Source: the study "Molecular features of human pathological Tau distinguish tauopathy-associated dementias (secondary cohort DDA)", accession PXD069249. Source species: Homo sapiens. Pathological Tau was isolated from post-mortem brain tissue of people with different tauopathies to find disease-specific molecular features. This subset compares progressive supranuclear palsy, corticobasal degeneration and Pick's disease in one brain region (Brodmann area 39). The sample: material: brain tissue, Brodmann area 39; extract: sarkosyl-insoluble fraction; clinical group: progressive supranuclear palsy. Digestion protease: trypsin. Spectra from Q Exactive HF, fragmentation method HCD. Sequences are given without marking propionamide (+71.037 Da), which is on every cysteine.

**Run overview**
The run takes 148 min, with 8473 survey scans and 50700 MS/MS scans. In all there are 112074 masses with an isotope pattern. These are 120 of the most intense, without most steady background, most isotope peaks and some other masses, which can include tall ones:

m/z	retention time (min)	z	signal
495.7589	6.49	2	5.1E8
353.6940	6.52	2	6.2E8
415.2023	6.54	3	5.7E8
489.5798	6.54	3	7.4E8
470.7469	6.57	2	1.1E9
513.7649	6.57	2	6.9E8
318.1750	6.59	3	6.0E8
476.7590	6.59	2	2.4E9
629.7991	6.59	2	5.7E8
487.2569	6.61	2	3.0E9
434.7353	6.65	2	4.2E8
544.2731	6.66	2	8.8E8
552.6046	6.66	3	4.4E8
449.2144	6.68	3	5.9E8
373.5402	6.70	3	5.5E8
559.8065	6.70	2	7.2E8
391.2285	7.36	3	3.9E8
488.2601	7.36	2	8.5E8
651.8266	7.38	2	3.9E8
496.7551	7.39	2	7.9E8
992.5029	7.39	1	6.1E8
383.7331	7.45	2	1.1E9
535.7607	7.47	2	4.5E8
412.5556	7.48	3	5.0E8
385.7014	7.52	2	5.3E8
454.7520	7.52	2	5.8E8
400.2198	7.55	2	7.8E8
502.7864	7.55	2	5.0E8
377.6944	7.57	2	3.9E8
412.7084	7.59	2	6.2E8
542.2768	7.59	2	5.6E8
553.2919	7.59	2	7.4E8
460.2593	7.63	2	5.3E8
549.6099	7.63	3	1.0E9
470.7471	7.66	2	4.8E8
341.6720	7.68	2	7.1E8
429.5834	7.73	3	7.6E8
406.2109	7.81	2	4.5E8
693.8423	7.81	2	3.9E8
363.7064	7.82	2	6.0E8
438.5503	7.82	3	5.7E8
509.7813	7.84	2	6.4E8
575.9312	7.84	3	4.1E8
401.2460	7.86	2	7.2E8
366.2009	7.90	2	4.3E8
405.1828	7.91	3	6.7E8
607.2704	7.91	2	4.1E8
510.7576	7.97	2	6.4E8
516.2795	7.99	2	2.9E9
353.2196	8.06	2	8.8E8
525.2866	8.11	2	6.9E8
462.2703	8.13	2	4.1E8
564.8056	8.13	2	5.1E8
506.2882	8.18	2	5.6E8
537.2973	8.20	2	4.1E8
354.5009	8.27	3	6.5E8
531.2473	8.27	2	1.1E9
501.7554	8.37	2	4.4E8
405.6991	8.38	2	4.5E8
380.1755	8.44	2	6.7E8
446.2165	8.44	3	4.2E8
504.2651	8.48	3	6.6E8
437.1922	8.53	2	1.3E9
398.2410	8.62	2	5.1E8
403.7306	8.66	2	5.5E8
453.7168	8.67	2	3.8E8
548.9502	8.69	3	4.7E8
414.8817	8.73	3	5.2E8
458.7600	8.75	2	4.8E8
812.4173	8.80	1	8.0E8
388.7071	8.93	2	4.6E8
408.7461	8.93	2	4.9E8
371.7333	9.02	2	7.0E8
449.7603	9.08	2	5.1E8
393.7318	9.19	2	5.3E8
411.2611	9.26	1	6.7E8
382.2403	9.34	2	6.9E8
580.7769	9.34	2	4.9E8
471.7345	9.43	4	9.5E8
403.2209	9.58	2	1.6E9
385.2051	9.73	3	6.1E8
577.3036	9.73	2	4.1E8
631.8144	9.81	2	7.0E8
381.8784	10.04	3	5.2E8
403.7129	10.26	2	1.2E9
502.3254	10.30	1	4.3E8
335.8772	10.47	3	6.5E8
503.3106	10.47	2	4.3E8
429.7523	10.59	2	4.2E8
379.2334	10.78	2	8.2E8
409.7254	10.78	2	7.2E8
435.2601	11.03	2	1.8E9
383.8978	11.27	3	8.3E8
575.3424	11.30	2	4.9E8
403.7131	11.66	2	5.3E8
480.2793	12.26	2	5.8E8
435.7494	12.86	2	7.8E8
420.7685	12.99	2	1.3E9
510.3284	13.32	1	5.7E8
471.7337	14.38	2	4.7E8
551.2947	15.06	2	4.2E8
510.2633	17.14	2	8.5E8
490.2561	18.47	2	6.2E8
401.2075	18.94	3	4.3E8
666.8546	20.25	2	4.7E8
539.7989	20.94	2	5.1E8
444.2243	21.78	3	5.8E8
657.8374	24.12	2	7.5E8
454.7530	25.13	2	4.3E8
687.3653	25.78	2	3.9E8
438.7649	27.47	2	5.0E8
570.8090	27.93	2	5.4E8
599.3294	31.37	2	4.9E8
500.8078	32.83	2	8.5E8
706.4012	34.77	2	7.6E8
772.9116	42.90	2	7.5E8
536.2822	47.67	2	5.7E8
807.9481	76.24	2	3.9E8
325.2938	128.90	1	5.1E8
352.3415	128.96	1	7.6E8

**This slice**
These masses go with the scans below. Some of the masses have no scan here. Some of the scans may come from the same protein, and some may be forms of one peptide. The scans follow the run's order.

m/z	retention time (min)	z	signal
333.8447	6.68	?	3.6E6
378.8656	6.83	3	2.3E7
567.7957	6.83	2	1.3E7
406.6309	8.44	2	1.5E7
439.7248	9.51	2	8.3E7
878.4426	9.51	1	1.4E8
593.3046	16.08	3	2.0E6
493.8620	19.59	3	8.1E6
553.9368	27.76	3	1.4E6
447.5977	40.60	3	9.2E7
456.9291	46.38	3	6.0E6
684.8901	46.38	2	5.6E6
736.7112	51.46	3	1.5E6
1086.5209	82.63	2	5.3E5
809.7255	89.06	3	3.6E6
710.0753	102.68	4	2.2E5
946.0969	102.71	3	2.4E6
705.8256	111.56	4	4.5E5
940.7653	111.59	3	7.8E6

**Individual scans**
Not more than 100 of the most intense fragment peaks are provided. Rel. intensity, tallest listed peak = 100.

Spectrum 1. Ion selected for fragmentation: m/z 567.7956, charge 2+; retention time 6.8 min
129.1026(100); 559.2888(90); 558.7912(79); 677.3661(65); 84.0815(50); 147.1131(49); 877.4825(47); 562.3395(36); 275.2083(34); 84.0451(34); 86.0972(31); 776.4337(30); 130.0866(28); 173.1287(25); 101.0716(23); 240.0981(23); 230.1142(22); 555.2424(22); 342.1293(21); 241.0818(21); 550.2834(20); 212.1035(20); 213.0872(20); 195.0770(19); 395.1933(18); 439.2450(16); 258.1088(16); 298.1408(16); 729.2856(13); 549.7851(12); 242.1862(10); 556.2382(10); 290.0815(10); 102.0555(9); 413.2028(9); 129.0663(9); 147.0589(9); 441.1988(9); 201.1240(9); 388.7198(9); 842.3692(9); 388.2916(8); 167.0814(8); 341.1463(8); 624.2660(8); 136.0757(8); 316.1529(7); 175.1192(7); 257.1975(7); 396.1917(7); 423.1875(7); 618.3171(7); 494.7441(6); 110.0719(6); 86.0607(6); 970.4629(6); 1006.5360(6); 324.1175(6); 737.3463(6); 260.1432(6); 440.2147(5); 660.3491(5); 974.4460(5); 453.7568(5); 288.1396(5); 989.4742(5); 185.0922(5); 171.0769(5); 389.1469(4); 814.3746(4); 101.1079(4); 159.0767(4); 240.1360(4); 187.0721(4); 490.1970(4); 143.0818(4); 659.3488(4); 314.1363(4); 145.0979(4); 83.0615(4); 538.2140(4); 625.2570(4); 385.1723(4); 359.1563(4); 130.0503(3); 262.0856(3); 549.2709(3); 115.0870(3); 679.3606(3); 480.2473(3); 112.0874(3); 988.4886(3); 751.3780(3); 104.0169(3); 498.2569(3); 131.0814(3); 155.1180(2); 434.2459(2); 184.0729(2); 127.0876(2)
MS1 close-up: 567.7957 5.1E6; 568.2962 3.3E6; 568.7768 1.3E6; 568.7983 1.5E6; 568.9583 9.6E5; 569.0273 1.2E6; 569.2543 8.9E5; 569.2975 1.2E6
Putative peptide: QETVDCLKK
ID confidence: very high
Marked peaks: 147.1131 is y_1, 275.2083 is y_2, 388.2916 is y_3, 562.3395 is y_4, 677.3661 is y_5, 776.4337 is y_6, 388.7198 is y_6++, 877.4825 is y_7, 439.2450 is y_7++, 258.1088 is b_2, 359.1563 is b_3, 494.7441 is b_8++, 129.1026 is y_1-H2O, 130.0866 is y_1-NH3, 257.1975 is y_2-H2O, 240.0981 is b_2-H2O, 241.0818 is b_2-NH3, 341.1463 is b_3-H2O, 342.1293 is b_3-NH3, 440.2147 is b_4-H2O, 441.1988 is b_4-NH3, 555.2424 is b_5-H2O, 729.2856 is b_6-H2O, 842.3692 is b_7-H2O, 970.4629 is b_8-H2O, 101.0716 is a_1, 230.1142 is a_2, 558.7912 is precursor-H2O++, 173.1287 is internal-TV-CO, 201.1240 is internal-TV, 242.1862 is internal-LK, 260.1432 is internal-CL-CO, 262.0856 is internal-DC-CO, 288.1396 is internal-CL, 290.0815 is internal-DC, 298.1408 is internal-TVD-H2O, 316.1529 is internal-TVD, 389.1469 is internal-VDC, 490.1970 is internal-TVDC, 84.0451 is immonium E-H2O, 84.0815 is immonium K-NH3, 86.0972 is immonium L/I, 101.1079 is immonium K, 102.0555 is immonium E, 559.2888 is precursor-H2O++ isotope

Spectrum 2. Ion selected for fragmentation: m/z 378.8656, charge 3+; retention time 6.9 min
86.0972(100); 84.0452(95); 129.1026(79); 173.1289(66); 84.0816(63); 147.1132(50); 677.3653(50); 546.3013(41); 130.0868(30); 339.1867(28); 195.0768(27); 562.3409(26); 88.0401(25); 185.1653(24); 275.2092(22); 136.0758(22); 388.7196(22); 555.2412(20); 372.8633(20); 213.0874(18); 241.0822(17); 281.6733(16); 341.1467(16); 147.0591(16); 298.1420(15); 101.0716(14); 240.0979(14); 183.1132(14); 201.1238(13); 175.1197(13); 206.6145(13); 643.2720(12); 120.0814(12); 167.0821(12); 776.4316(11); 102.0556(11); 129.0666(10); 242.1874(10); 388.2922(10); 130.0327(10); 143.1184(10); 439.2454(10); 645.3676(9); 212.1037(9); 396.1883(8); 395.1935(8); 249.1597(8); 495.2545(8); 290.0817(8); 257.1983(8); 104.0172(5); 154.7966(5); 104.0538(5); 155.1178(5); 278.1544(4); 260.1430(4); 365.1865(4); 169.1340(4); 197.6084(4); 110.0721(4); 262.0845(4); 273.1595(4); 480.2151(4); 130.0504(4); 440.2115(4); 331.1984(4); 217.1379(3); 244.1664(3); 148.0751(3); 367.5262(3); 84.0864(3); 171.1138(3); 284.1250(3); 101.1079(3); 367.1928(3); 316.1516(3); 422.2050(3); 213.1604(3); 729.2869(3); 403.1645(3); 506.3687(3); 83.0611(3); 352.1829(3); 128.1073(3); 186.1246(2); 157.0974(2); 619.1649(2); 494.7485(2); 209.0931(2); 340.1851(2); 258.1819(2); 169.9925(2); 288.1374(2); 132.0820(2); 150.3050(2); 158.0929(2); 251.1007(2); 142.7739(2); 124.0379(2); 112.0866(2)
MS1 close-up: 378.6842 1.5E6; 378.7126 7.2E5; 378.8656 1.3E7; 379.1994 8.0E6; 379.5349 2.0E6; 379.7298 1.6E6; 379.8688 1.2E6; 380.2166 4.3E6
Same neutral mass as scan 1, at another charge and at about the same time. Recurring here: scan 1's y_1, y_2, y_3, y_4, y_5, y_6, y_6++ and y_7++.
Putative peptide: QETVDCLKK
ID confidence: very high
Marked peaks: 147.1132 is y_1, 275.2092 is y_2, 388.2922 is y_3, 562.3409 is y_4, 281.6733 is y_4++, 677.3653 is y_5, 339.1867 is y_5++, 776.4316 is y_6, 388.7196 is y_6++, 439.2454 is y_7++, 494.7485 is b_8++, 129.1026 is y_1-H2O, 130.0868 is y_1-NH3, 257.1983 is y_2-H2O, 258.1819 is y_2-NH3, 273.1595 is y_4-NH3++, 495.2545 is y_8-NH3++, 240.0979 is b_2-H2O, 241.0822 is b_2-NH3, 341.1467 is b_3-H2O, 440.2115 is b_4-H2O, 555.2412 is b_5-H2O, 729.2869 is b_6-H2O, 101.0716 is a_1, 372.8633 is precursor-H2O+++, 298.1420 is internal-TVD-H2O, 316.1516 is internal-TVD, 403.1645 is internal-DCL, 84.0452 is immonium E-H2O, 84.0816 is immonium K-NH3, 86.0972 is immonium L/I, 88.0401 is immonium D, 101.1079 is immonium K, 102.0556 is immonium E

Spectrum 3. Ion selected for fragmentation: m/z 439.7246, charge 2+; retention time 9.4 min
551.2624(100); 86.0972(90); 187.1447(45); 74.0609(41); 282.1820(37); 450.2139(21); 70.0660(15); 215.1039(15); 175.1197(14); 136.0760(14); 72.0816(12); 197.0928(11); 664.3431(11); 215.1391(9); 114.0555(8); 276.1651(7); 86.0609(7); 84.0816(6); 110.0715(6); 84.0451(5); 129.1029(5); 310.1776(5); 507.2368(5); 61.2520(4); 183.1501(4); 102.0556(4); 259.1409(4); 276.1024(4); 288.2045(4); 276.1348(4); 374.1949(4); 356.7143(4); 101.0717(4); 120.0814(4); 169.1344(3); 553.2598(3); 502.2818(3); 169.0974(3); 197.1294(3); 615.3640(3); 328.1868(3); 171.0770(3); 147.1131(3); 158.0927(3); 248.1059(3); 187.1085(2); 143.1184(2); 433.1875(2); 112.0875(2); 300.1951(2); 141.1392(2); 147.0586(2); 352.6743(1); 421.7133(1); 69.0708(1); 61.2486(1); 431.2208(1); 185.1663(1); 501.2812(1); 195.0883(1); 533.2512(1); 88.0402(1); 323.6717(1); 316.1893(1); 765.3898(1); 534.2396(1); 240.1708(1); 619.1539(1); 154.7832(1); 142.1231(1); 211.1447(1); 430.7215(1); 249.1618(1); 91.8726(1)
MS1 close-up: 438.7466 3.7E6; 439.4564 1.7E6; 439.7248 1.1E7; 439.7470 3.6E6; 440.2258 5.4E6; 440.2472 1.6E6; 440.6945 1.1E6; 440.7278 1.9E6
Putative peptide: (ac)-ATITCTR
ID confidence: very high
Marked peaks: 175.1197 is y_1, 276.1651 is y_2, 450.2139 is y_3, 551.2624 is y_4, 276.1348 is y_4++, 664.3431 is y_5, 765.3898 is y_6, 114.0555 is b_1, 215.1039 is b_2, 328.1868 is b_3, 158.0927 is y_1-NH3, 259.1409 is y_2-NH3, 433.1875 is y_3-NH3, 533.2512 is y_4-H2O, 534.2396 is y_4-NH3, 323.6717 is y_5-H2O++, 374.1949 is y_6-H2O++, 197.0928 is b_2-H2O, 310.1776 is b_3-H2O, 86.0609 is a_1, 187.1085 is a_2, 300.1951 is a_3, 430.7215 is precursor-H2O++, 187.1447 is internal-TI-CO, 197.1294 is internal-TI-H2O, 215.1391 is internal-TI, 248.1059 is internal-TC-CO, 276.1024 is internal-TC, 316.1893 is internal-TIT, 74.0609 is immonium T, 86.0972 is immonium L/I, 112.0875 is immonium R-NH3

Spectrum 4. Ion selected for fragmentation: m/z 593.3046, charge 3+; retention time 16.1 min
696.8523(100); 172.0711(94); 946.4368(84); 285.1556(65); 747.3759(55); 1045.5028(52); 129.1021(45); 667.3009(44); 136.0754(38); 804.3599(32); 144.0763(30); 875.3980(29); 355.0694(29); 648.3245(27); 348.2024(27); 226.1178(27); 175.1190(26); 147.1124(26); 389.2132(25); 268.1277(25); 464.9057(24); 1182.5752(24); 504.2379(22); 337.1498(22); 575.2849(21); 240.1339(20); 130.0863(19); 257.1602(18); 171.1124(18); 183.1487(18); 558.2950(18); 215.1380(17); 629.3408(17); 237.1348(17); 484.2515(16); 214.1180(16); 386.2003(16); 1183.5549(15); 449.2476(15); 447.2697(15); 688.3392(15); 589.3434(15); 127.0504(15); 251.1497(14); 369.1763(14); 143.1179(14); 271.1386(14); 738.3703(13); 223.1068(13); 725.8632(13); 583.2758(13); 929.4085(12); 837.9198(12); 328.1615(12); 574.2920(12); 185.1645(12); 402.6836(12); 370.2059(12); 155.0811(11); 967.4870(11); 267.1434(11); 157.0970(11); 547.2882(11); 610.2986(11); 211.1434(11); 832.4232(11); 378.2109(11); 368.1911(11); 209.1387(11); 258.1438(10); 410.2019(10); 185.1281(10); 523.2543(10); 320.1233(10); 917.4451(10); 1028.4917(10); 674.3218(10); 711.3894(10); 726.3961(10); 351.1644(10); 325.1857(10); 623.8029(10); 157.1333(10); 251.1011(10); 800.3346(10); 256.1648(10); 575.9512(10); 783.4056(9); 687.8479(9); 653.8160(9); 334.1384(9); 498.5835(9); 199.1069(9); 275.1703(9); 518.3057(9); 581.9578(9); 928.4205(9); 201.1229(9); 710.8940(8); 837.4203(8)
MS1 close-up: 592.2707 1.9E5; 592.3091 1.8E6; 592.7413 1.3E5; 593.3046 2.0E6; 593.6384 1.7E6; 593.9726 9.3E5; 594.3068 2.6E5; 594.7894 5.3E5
Putative peptide: NGLTPLHVAAHYDNQK
ID confidence: very high
Marked peaks: 147.1124 is y_1, 275.1703 is y_2, 389.2132 is y_3, 504.2379 is y_4, 667.3009 is y_5, 804.3599 is y_6, 402.6836 is y_6++, 875.3980 is y_7, 946.4368 is y_8, 1045.5028 is y_9, 523.2543 is y_9++, 648.3245 is y_11++, 696.8523 is y_12++, 747.3759 is y_13++, 498.5835 is y_13+++, 832.4232 is y_15++, 172.0711 is b_2, 285.1556 is b_3, 386.2003 is b_4, 129.1021 is y_1-H2O, 130.0863 is y_1-NH3, 258.1438 is y_2-NH3, 928.4205 is y_8-H2O, 929.4085 is y_8-NH3, 583.2758 is y_10-NH3++, 687.8479 is y_12-H2O++, 688.3392 is y_12-NH3++, 738.3703 is y_13-H2O++, 267.1434 is b_3-H2O, 268.1277 is b_3-NH3, 368.1911 is b_4-H2O, 369.1763 is b_4-NH3, 144.0763 is a_2, 257.1602 is a_3, 143.1179 is internal-GL-CO, 171.1124 is internal-GL, 183.1487 is internal-PL-CO, 199.1069 is internal-TP, 209.1387 is internal-HV-CO, 211.1434 is internal-PL, 215.1380 is internal-LT, 237.1348 is internal-HV, 251.1497 is internal-LH, 348.2024 is internal-PLH, 447.2697 is internal-PLHV, 449.2476 is internal-TPLH, 518.3057 is internal-PLHVA, 589.3434 is internal-PLHVAA, 136.0754 is immonium Y

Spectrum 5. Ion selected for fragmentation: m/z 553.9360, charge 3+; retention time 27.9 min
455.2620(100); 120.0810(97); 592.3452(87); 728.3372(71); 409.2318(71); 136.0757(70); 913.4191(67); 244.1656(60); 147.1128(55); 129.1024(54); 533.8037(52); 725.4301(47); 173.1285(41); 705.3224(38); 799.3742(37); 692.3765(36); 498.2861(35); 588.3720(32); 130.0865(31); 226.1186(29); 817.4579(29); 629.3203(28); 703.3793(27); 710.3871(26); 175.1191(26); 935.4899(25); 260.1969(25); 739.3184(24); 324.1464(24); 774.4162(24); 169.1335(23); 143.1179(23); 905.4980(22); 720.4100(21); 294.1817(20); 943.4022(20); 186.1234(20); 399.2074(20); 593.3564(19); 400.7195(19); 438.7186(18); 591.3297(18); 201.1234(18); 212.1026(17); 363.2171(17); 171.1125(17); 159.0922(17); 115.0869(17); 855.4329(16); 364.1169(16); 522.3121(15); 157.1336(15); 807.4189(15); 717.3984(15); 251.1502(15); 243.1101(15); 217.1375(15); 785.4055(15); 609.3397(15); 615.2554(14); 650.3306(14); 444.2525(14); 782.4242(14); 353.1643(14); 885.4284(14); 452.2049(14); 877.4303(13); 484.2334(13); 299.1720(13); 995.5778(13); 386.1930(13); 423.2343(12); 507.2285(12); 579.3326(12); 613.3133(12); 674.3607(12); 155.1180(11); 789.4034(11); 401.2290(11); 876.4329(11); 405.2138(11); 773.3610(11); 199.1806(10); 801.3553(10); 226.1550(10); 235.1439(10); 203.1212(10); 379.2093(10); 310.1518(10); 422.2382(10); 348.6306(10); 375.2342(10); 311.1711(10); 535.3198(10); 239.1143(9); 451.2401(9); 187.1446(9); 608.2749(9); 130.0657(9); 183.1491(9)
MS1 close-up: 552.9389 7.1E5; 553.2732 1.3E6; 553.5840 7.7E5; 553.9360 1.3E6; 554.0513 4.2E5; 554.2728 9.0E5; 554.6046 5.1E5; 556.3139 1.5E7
Putative peptide: WHQTADFGYVPNPK
ID confidence: very high
Marked peaks: 147.1128 is y_1, 244.1656 is y_2, 455.2620 is y_4, 717.3984 is y_6, 774.4162 is y_7, 324.1464 is b_2, 452.2049 is b_3, 739.3184 is b_6, 943.4022 is b_8, 129.1024 is y_1-H2O, 130.0865 is y_1-NH3, 226.1550 is y_2-H2O, 311.1711 is internal-VPN, 120.0810 is immonium F, 136.0757 is immonium Y, 159.0922 is immonium W

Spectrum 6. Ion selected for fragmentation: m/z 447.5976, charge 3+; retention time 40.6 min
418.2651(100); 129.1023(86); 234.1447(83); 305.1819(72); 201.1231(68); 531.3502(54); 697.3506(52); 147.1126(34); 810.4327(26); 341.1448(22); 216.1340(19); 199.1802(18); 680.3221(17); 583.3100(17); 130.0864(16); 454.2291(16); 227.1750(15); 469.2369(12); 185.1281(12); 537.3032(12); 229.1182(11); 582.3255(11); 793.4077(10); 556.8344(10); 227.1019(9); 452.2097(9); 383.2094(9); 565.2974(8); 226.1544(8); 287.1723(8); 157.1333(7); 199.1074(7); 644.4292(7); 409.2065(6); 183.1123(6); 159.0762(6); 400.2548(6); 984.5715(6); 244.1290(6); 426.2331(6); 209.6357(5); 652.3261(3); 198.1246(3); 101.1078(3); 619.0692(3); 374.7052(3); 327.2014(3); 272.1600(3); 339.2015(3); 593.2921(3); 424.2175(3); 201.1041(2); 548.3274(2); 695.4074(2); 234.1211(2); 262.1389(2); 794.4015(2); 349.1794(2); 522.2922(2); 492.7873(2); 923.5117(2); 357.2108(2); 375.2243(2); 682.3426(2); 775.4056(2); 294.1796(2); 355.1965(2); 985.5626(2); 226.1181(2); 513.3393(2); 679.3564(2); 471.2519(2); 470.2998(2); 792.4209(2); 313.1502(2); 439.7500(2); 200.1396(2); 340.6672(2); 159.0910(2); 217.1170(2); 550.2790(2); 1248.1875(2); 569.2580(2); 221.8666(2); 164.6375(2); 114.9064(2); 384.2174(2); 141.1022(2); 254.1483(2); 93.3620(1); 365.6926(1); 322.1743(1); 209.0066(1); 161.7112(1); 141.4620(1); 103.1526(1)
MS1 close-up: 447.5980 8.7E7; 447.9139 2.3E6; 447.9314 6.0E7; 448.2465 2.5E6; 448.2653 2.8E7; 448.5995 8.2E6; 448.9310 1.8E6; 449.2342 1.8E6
Putative peptide: DLKPENLLLASK
ID confidence: very high
Marked peaks: 147.1126 is y_1, 234.1447 is y_2, 305.1819 is y_3, 418.2651 is y_4, 209.6357 is y_4++, 531.3502 is y_5, 644.4292 is y_6, 984.5715 is y_9, 492.7873 is y_9++, 556.8344 is y_10++, 229.1182 is b_2, 357.2108 is b_3, 583.3100 is b_5, 697.3506 is b_6, 349.1794 is b_6++, 810.4327 is b_7, 923.5117 is b_8, 129.1023 is y_1-H2O, 130.0864 is y_1-NH3, 216.1340 is y_2-H2O, 217.1170 is y_2-NH3, 287.1723 is y_3-H2O, 400.2548 is y_4-H2O, 513.3393 is y_5-H2O, 548.3274 is y_10-NH3++, 339.2015 is b_3-H2O, 565.2974 is b_5-H2O, 680.3221 is b_6-NH3, 340.6672 is b_6-NH3++, 792.4209 is b_7-H2O, 793.4077 is b_7-NH3, 201.1231 is a_2, 157.1333 is internal-LA-CO, 159.0762 is internal-AS, 185.1281 is internal-LA, 199.1074 is internal-PE-CO, 199.1802 is internal-LL-CO, 226.1544 is internal-KP, 227.1019 is internal-PE, 227.1750 is internal-LL, 254.1483 is internal-LAS-H2O, 272.1600 is internal-LAS, 341.1448 is internal-PEN, 355.1965 is internal-KPE, 454.2291 is internal-PENL, 469.2369 is internal-KPEN, 101.1078 is immonium K

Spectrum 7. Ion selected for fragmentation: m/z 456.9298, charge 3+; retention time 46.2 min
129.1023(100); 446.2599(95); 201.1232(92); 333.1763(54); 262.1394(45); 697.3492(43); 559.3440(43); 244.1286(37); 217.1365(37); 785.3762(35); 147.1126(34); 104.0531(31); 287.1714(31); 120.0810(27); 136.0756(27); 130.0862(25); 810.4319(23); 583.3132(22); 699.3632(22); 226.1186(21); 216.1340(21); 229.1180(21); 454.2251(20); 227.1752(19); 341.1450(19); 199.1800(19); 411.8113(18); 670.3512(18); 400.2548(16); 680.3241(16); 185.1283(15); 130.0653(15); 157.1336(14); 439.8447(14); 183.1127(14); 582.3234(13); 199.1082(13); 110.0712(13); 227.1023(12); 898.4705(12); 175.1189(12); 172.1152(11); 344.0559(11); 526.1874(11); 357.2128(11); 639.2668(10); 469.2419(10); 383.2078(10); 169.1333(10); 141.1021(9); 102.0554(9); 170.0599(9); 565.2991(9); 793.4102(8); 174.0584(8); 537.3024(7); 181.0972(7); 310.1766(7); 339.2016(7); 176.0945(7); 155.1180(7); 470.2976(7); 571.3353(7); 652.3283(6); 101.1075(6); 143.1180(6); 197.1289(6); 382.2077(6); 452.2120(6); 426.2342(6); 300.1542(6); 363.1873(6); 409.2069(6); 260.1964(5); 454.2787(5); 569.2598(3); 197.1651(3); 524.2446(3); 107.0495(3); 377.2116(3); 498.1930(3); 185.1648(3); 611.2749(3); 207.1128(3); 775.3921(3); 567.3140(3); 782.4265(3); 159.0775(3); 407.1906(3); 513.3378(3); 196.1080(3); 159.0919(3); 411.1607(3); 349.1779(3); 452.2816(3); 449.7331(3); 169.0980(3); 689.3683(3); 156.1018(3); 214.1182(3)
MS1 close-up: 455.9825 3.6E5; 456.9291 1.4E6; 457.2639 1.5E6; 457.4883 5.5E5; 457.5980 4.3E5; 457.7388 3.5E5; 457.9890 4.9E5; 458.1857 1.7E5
Compared with scan 6, this peptide measures about 28.00 Da heavier. Recurring here: scan 6's b_2, b_3, b_5, b_6, b_6++, b_7 and y_1. Moved by the same mass: that scan's y_2 to 262.1394, y_3 to 333.1763, y_4 to 446.2599, y_5 to 559.3440.
Putative peptide: DLKPENLLLAS(fo)K
ID confidence: high
Marked peaks: 147.1126 is y_1, 262.1394 is y_2, 333.1763 is y_3, 446.2599 is y_4, 559.3440 is y_5, 229.1180 is b_2, 357.2128 is b_3, 583.3132 is b_5, 697.3492 is b_6, 349.1779 is b_6++, 810.4319 is b_7, 129.1023 is y_1-H2O, 130.0862 is y_1-NH3, 244.1286 is y_2-H2O, 339.2016 is b_3-H2O, 565.2991 is b_5-H2O, 680.3241 is b_6-NH3, 793.4102 is b_7-NH3, 201.1232 is a_2, 300.1542 is internal-LAS(fo), 341.1450 is internal-PEN, 469.2419 is internal-KPEN, 567.3140 is internal-PENLL, 101.1075 is immonium K, 102.0554 is immonium E

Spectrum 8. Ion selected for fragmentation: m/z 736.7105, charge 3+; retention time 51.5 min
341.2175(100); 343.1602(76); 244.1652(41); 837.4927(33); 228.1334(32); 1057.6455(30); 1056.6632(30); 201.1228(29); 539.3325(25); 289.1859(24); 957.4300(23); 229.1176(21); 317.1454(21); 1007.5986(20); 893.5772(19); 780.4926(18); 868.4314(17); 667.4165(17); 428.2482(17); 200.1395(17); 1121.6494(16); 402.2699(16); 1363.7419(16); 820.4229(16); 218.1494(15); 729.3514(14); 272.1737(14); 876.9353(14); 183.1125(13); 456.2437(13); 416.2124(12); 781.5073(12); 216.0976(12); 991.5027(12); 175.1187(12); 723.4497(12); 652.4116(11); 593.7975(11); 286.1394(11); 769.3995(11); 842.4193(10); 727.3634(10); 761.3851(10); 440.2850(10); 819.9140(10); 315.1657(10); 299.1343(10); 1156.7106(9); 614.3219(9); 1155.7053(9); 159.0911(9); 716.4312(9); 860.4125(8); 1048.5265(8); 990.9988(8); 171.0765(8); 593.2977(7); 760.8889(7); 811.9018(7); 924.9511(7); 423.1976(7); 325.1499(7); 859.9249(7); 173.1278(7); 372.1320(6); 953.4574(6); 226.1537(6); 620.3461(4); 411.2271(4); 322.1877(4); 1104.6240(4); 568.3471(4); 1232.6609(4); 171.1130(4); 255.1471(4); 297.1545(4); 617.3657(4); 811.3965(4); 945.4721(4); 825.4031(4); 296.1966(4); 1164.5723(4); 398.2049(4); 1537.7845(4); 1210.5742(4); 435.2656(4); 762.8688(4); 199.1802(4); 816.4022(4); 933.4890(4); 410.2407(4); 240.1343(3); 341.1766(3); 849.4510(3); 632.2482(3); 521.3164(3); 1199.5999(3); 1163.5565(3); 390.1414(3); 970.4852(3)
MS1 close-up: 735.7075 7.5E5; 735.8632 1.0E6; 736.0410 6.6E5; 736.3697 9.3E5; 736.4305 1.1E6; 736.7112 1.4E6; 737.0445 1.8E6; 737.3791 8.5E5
Putative peptide: GGIDINTCNQNGLNALHLAAK
ID confidence: very high
Marked peaks: 218.1494 is y_2, 289.1859 is y_3, 402.2699 is y_4, 539.3325 is y_5, 652.4116 is y_6, 723.4497 is y_7, 837.4927 is y_8, 1007.5986 is y_10, 1121.6494 is y_11, 1363.7419 is y_13, 1537.7845 is y_14, 769.3995 is y_14++, 819.9140 is y_15++, 876.9353 is y_16++, 933.4890 is y_17++, 990.9988 is y_18++, 228.1334 is b_3, 343.1602 is b_4, 456.2437 is b_5, 201.1228 is y_2-NH3, 1232.6609 is y_12-NH3, 760.8889 is y_14-NH3++, 868.4314 is y_16-NH3++, 325.1499 is b_4-H2O, 200.1395 is a_3, 315.1657 is a_4, 428.2482 is a_5, 286.1394 is internal-GID, 322.1877 is internal-ALH, 372.1320 is internal-NTC-H2O, 390.1414 is internal-NTC, 761.3851 is y_14-NH3++ isotope, 820.4229 is y_15++ isotope, 991.5027 is y_18++ isotope
Likely co-fragmented peptide: TSQVYLIVQVPPK (2+), giving 244.1652 is y_2, 317.1454 is b_3, 341.2175 is y_3, 416.2124 is b_4, 440.2850 is y_4, 568.3471 is y_5, 667.4165 is y_6, 780.4926 is y_7, 893.5772 is y_8, 1155.7053 is y_10

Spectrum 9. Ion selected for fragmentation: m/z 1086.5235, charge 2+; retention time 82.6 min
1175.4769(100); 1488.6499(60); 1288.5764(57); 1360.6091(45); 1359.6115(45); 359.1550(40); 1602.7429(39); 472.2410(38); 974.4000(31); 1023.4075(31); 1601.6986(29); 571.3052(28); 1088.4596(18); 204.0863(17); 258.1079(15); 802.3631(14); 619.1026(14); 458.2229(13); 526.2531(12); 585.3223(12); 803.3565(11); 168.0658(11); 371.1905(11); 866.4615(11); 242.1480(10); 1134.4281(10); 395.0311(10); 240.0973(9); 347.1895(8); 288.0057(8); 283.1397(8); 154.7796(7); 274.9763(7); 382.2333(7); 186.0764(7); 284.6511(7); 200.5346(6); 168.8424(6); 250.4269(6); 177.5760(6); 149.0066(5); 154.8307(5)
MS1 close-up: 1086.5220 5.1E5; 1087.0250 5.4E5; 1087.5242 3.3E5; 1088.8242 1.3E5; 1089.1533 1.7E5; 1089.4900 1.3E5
Putative peptide: VTEQLIEAISNGDFES(fo)YTK
ID confidence: low
Lower-ranked matches: VTEQLIEAISNGDFESYT(fo)K - very low
These differ only in where the modification sits.
Marked peaks under the best match: 526.2531 is y_4, 802.3631 is y_6, 974.4000 is y_8, 1088.4596 is y_9, 1175.4769 is y_10, 1288.5764 is y_11, 1359.6115 is y_12, 1488.6499 is y_13, 458.2229 is b_4, 571.3052 is b_5, 866.4615 is b_8-H2O, 240.0973 is internal-EQ-H2O, 242.1480 is internal-QL, 258.1079 is internal-EQ, 359.1550 is internal-TEQ, 371.1905 is internal-EQL, 472.2410 is internal-TEQL, 1360.6091 is y_12 isotope

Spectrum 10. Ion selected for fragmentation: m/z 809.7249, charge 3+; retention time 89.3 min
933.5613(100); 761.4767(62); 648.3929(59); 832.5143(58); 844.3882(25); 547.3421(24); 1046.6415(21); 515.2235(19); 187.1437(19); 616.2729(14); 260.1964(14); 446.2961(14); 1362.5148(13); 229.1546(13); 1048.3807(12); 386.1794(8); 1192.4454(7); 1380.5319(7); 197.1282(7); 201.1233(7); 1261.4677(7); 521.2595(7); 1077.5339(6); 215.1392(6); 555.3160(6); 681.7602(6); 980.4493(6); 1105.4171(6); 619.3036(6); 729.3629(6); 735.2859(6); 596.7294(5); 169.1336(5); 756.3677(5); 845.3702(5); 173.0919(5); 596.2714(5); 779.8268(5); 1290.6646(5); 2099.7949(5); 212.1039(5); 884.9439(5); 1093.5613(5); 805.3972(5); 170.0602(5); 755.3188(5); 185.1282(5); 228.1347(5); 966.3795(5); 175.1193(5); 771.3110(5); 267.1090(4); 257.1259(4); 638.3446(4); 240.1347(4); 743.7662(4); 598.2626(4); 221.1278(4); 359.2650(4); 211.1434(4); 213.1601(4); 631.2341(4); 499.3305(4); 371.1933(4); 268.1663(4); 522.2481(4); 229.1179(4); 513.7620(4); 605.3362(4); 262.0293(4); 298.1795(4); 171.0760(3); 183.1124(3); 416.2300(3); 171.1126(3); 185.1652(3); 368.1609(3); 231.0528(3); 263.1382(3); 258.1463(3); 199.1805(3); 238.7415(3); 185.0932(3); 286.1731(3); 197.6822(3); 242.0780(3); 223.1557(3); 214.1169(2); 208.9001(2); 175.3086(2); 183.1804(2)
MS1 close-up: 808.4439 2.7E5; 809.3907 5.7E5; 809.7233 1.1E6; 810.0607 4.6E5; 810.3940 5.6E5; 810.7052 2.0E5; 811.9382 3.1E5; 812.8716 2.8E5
Putative peptide: no reliable match

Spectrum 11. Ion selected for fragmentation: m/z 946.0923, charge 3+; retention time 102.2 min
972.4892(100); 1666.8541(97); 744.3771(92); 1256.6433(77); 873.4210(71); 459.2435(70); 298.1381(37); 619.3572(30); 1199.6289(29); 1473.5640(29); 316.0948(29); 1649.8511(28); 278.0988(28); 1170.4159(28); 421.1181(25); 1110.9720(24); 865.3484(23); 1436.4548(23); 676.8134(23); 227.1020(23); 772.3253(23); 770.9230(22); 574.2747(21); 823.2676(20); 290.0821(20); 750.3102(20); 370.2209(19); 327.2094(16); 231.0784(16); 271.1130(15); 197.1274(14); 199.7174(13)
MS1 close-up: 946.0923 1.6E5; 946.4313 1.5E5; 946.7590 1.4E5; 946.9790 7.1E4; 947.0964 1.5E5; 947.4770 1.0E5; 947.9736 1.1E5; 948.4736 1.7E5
Putative peptide: MCDPGM(ox)TAFEPEALGNLVEGLDFHR
ID confidence: moderate
Lower-ranked matches: M(ox)CDPGMTAFEPEALGNLVEGLDFHR - very low
These differ only in where the modification sits.
Marked peaks under the best match: 459.2435 is y_3, 574.2747 is y_4, 744.3771 is y_6, 873.4210 is y_7, 972.4892 is y_8, 1199.6289 is y_10, 1256.6433 is y_11, 1666.8541 is y_15, 421.1181 is b_3, 823.2676 is b_7, 1170.4159 is b_10, 1649.8511 is y_15-NH3, 278.0988 is a_2, 227.1020 is internal-EP, 290.0821 is internal-CD, 298.1381 is internal-PEA

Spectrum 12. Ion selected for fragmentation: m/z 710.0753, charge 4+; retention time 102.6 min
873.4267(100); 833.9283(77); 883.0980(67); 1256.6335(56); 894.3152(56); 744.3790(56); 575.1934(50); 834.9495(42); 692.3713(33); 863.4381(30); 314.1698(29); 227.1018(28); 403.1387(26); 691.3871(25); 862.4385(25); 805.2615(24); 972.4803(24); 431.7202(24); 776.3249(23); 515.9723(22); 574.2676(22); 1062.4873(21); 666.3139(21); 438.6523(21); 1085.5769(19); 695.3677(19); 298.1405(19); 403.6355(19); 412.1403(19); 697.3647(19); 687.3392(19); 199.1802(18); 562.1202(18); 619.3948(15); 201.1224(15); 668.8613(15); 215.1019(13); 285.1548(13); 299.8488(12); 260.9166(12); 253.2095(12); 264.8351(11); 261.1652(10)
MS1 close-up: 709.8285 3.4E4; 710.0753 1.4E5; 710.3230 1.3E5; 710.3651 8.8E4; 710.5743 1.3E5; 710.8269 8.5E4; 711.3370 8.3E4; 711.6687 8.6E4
Putative peptide: MCDP(ox)GMTAFEPEALGNLVEGLDFHR at M+1
ID confidence: moderate
Lower-ranked matches: M(ox)CDPGMTAFEPEALGNLVEGLDFHR at M+1 - very low; MCDPGM(ox)TAFEPEALGNLVEGLDFHR at M+1 - very low
These differ only in where the modification sits.
Marked peaks under the best match: 574.2676 is y_4, 744.3790 is y_6, 873.4267 is y_7, 972.4803 is y_8, 1085.5769 is y_9, 1256.6335 is y_11, 833.9283 is y_15++, 894.3152 is b_8, 805.2615 is b_7-H2O, 285.1548 is internal-LGN, 298.1405 is internal-PEA, 314.1698 is internal-EAL

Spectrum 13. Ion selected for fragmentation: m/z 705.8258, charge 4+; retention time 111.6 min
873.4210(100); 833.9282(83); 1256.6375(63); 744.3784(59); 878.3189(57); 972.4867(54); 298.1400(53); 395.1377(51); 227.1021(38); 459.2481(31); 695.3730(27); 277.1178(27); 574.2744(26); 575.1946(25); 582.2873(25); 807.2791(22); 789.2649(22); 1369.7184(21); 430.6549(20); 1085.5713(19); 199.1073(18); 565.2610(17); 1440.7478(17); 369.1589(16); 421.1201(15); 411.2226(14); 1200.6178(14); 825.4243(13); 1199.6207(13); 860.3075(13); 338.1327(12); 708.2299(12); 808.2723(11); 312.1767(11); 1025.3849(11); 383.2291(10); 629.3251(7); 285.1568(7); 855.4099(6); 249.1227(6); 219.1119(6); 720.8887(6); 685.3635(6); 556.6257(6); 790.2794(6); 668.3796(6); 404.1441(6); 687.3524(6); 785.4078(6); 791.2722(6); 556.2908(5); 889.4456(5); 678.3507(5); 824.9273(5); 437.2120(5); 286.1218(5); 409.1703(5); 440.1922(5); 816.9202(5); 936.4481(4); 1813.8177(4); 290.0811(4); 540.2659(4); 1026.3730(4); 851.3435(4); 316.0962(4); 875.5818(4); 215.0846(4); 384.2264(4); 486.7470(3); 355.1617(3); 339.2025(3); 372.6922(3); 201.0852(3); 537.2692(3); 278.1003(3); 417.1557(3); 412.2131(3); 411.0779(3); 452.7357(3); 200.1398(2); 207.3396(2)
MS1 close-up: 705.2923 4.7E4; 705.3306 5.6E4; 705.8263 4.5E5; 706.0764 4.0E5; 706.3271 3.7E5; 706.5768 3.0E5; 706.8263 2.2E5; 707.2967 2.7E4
Putative peptide: MCDPGMTAFEPEALGNLVEGLDFHR
ID confidence: very high
Marked peaks: 312.1767 is y_2, 459.2481 is y_3, 574.2744 is y_4, 687.3524 is y_5, 744.3784 is y_6, 372.6922 is y_6++, 873.4210 is y_7, 437.2120 is y_7++, 972.4867 is y_8, 486.7470 is y_8++, 1085.5713 is y_9, 1199.6207 is y_10, 1256.6375 is y_11, 1369.7184 is y_12, 685.3635 is y_12++, 1440.7478 is y_13, 720.8887 is y_13++, 785.4078 is y_14++, 833.9282 is y_15++, 556.2908 is y_15+++, 421.1201 is b_3, 575.1946 is b_5, 807.2791 is b_7, 878.3189 is b_8, 1025.3849 is b_9, 855.4099 is y_7-H2O, 824.9273 is y_15-H2O++, 825.4243 is y_15-NH3++, 889.4456 is y_16-H2O++, 789.2649 is b_7-H2O, 860.3075 is b_8-H2O, 278.1003 is a_2, 199.1073 is internal-EP-CO, 201.0852 is internal-EA, 219.1119 is internal-AF, 227.1021 is internal-EP, 249.1227 is internal-FE-CO, 277.1178 is internal-FE, 285.1568 is internal-LGN, 286.1218 is internal-PGM, 290.0811 is internal-CD, 298.1400 is internal-PEA, 384.2264 is internal-GNLV, 411.2226 is internal-PEAL, 582.2873 is internal-PEALGN, 556.6257 is y_15+++ isotope, 1200.6178 is y_10 isotope

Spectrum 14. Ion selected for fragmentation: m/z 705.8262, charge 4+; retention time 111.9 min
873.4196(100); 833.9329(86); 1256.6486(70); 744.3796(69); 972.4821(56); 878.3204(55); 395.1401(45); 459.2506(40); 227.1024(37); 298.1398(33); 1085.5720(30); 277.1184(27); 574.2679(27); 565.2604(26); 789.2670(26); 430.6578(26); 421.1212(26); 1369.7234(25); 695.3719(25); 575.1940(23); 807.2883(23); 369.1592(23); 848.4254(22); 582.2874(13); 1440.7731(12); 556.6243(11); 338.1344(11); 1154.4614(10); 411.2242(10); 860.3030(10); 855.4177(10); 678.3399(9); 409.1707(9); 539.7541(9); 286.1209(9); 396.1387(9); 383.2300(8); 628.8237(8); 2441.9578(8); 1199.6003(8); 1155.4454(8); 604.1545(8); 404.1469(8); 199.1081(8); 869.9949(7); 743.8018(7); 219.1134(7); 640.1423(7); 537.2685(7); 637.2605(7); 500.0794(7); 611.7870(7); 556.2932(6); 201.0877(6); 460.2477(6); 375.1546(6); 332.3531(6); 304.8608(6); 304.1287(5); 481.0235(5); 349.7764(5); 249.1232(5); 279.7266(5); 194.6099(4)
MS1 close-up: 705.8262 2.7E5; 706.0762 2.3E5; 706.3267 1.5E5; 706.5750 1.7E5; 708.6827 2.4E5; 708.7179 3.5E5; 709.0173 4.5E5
Same precursor as scan 13 and at about the same time. The peaks in common include that scan's y_8, y_9, y_10, y_11, y_12, y_13, y_15++ and y_15+++.
Putative peptide: MCDPGMTAFEPEALGNLVEGLDFHR
ID confidence: very high
Marked peaks: 459.2506 is y_3, 574.2679 is y_4, 744.3796 is y_6, 873.4196 is y_7, 972.4821 is y_8, 1085.5720 is y_9, 1199.6003 is y_10, 1256.6486 is y_11, 628.8237 is y_11++, 1369.7234 is y_12, 1440.7731 is y_13, 833.9329 is y_15++, 556.2932 is y_15+++, 421.1212 is b_3, 575.1940 is b_5, 807.2883 is b_7, 878.3204 is b_8, 855.4177 is y_7-H2O, 789.2670 is b_7-H2O, 860.3030 is b_8-H2O, 199.1081 is internal-EP-CO, 201.0877 is internal-EA, 219.1134 is internal-AF, 227.1024 is internal-EP, 249.1232 is internal-FE-CO, 277.1184 is internal-FE, 286.1209 is internal-PGM, 298.1398 is internal-PEA, 411.2242 is internal-PEAL, 582.2874 is internal-PEALGN, 556.6243 is y_15+++ isotope

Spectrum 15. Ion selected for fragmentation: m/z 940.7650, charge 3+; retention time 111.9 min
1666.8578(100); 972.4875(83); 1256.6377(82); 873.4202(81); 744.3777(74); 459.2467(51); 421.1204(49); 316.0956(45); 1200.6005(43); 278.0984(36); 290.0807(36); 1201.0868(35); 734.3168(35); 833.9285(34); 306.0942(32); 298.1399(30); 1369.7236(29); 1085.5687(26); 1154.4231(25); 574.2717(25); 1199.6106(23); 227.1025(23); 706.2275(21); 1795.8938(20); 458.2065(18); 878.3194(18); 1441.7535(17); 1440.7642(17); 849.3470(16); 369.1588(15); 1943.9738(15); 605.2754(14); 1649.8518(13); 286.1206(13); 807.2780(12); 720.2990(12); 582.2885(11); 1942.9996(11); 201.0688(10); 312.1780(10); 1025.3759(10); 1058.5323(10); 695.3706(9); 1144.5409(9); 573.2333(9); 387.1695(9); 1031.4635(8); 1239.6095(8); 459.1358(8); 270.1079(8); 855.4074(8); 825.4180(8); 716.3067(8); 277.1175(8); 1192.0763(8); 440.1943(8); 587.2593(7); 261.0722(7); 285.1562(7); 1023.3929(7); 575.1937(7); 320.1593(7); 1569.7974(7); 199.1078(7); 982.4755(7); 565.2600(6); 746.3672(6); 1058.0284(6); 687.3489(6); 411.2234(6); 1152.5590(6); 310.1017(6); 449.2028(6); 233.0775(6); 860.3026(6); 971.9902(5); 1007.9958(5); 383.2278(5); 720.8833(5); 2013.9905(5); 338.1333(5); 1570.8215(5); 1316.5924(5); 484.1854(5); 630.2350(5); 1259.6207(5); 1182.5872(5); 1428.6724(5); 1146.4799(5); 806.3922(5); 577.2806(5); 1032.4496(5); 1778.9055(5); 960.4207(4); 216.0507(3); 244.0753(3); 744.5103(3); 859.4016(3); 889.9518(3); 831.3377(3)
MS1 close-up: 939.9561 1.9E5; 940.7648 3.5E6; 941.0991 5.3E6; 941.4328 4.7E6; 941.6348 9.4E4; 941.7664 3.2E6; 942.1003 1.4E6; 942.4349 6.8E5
Same neutral mass as scan 13, at another charge and at about the same time. Recurring here: scan 13's y_8, y_9, y_10, y_11, y_12, y_13, y_13++ and y_15++.
Putative peptide: MCDPGMTAFEPEALGNLVEGLDFHR
ID confidence: very high
Marked peaks: 312.1780 is y_2, 459.2467 is y_3, 574.2717 is y_4, 687.3489 is y_5, 744.3777 is y_6, 873.4202 is y_7, 972.4875 is y_8, 1085.5687 is y_9, 1199.6106 is y_10, 1256.6377 is y_11, 1369.7236 is y_12, 1440.7642 is y_13, 720.8833 is y_13++, 1569.7974 is y_14, 1666.8578 is y_15, 833.9285 is y_15++, 1795.8938 is y_16, 971.9902 is y_17++, 2013.9905 is y_18, 1058.0284 is y_19++, 1200.6005 is y_22++, 306.0942 is b_2, 421.1204 is b_3, 575.1937 is b_5, 706.2275 is b_6, 807.2780 is b_7, 878.3194 is b_8, 1025.3759 is b_9, 1154.4231 is b_10, 855.4074 is y_7-H2O, 1182.5872 is y_10-NH3, 1239.6095 is y_11-NH3, 825.4180 is y_15-NH3++, 1192.0763 is y_22-NH3++, 860.3026 is b_8-H2O, 278.0984 is a_2, 199.1078 is internal-EP-CO, 227.1025 is internal-EP, 270.1079 is internal-DPG, 277.1175 is internal-FE, 285.1562 is internal-LGN, 286.1206 is internal-PGM, 290.0807 is internal-CD, 298.1399 is internal-PEA, 320.1593 is internal-TAF, 387.1695 is internal-PGMT, 411.2234 is internal-PEAL, 449.2028 is internal-TAFE, 458.2065 is internal-PGMTA, 582.2885 is internal-PEALGN, 605.2754 is internal-PGMTAF, 1058.5323 is y_19++ isotope

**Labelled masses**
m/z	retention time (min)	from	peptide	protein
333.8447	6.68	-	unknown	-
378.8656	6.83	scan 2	QETVDCLKK	CAMK2A (or a close relative)
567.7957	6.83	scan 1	QETVDCLKK	CAMK2A (or a close relative)
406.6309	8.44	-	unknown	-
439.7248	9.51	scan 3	(ac)-ATITCTR	CAMK2A
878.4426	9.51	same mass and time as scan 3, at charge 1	(ac)-ATITCTR	CAMK2A
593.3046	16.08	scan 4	NGLTPLHVAAHYDNQK	ANK2
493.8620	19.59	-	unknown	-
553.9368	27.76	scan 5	WHQTADFGYVPNPK	SIAE
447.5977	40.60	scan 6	DLKPENLLLASK	CAMK2A (or a close relative)
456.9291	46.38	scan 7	DLKPENLLLAS(fo)K	CAMK2A (or a close relative)
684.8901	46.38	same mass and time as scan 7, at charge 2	DLKPENLLLAS(fo)K	CAMK2A (or a close relative)
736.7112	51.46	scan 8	GGIDINTCNQNGLNALHLAAK	ANK2
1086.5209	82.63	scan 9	VTEQLIEAISNGDFES(fo)YTK (site uncertain)	CAMK2A
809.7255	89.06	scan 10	unknown	-
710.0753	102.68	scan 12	MCDP(ox)GMTAFEPEALGNLVEGLDFHR at M+1 (site uncertain)	CAMK2A
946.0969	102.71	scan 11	MCDPGM(ox)TAFEPEALGNLVEGLDFHR (site uncertain)	CAMK2A
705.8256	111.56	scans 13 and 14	MCDPGMTAFEPEALGNLVEGLDFHR	CAMK2A
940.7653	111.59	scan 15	MCDPGMTAFEPEALGNLVEGLDFHR	CAMK2A

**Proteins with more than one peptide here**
- Scans 1, 2, 3, 6, 7, 9, 11, 12, 13, 14 and 15: 5 peptides of Calcium/calmodulin-dependent protein kinase type II subunit alpha (CAMK2A, Q9UQM7). These scans cover residues 2-8, 135-146, 284-292 and 353-396 of its 478 residues. 2 of the peptides could also come from a close relative.
- Scans 4 and 8: 2 peptides of Ankyrin-2 (ANK2, Q01484). These scans cover residues 53-73 and 595-610 of its 3957 residues.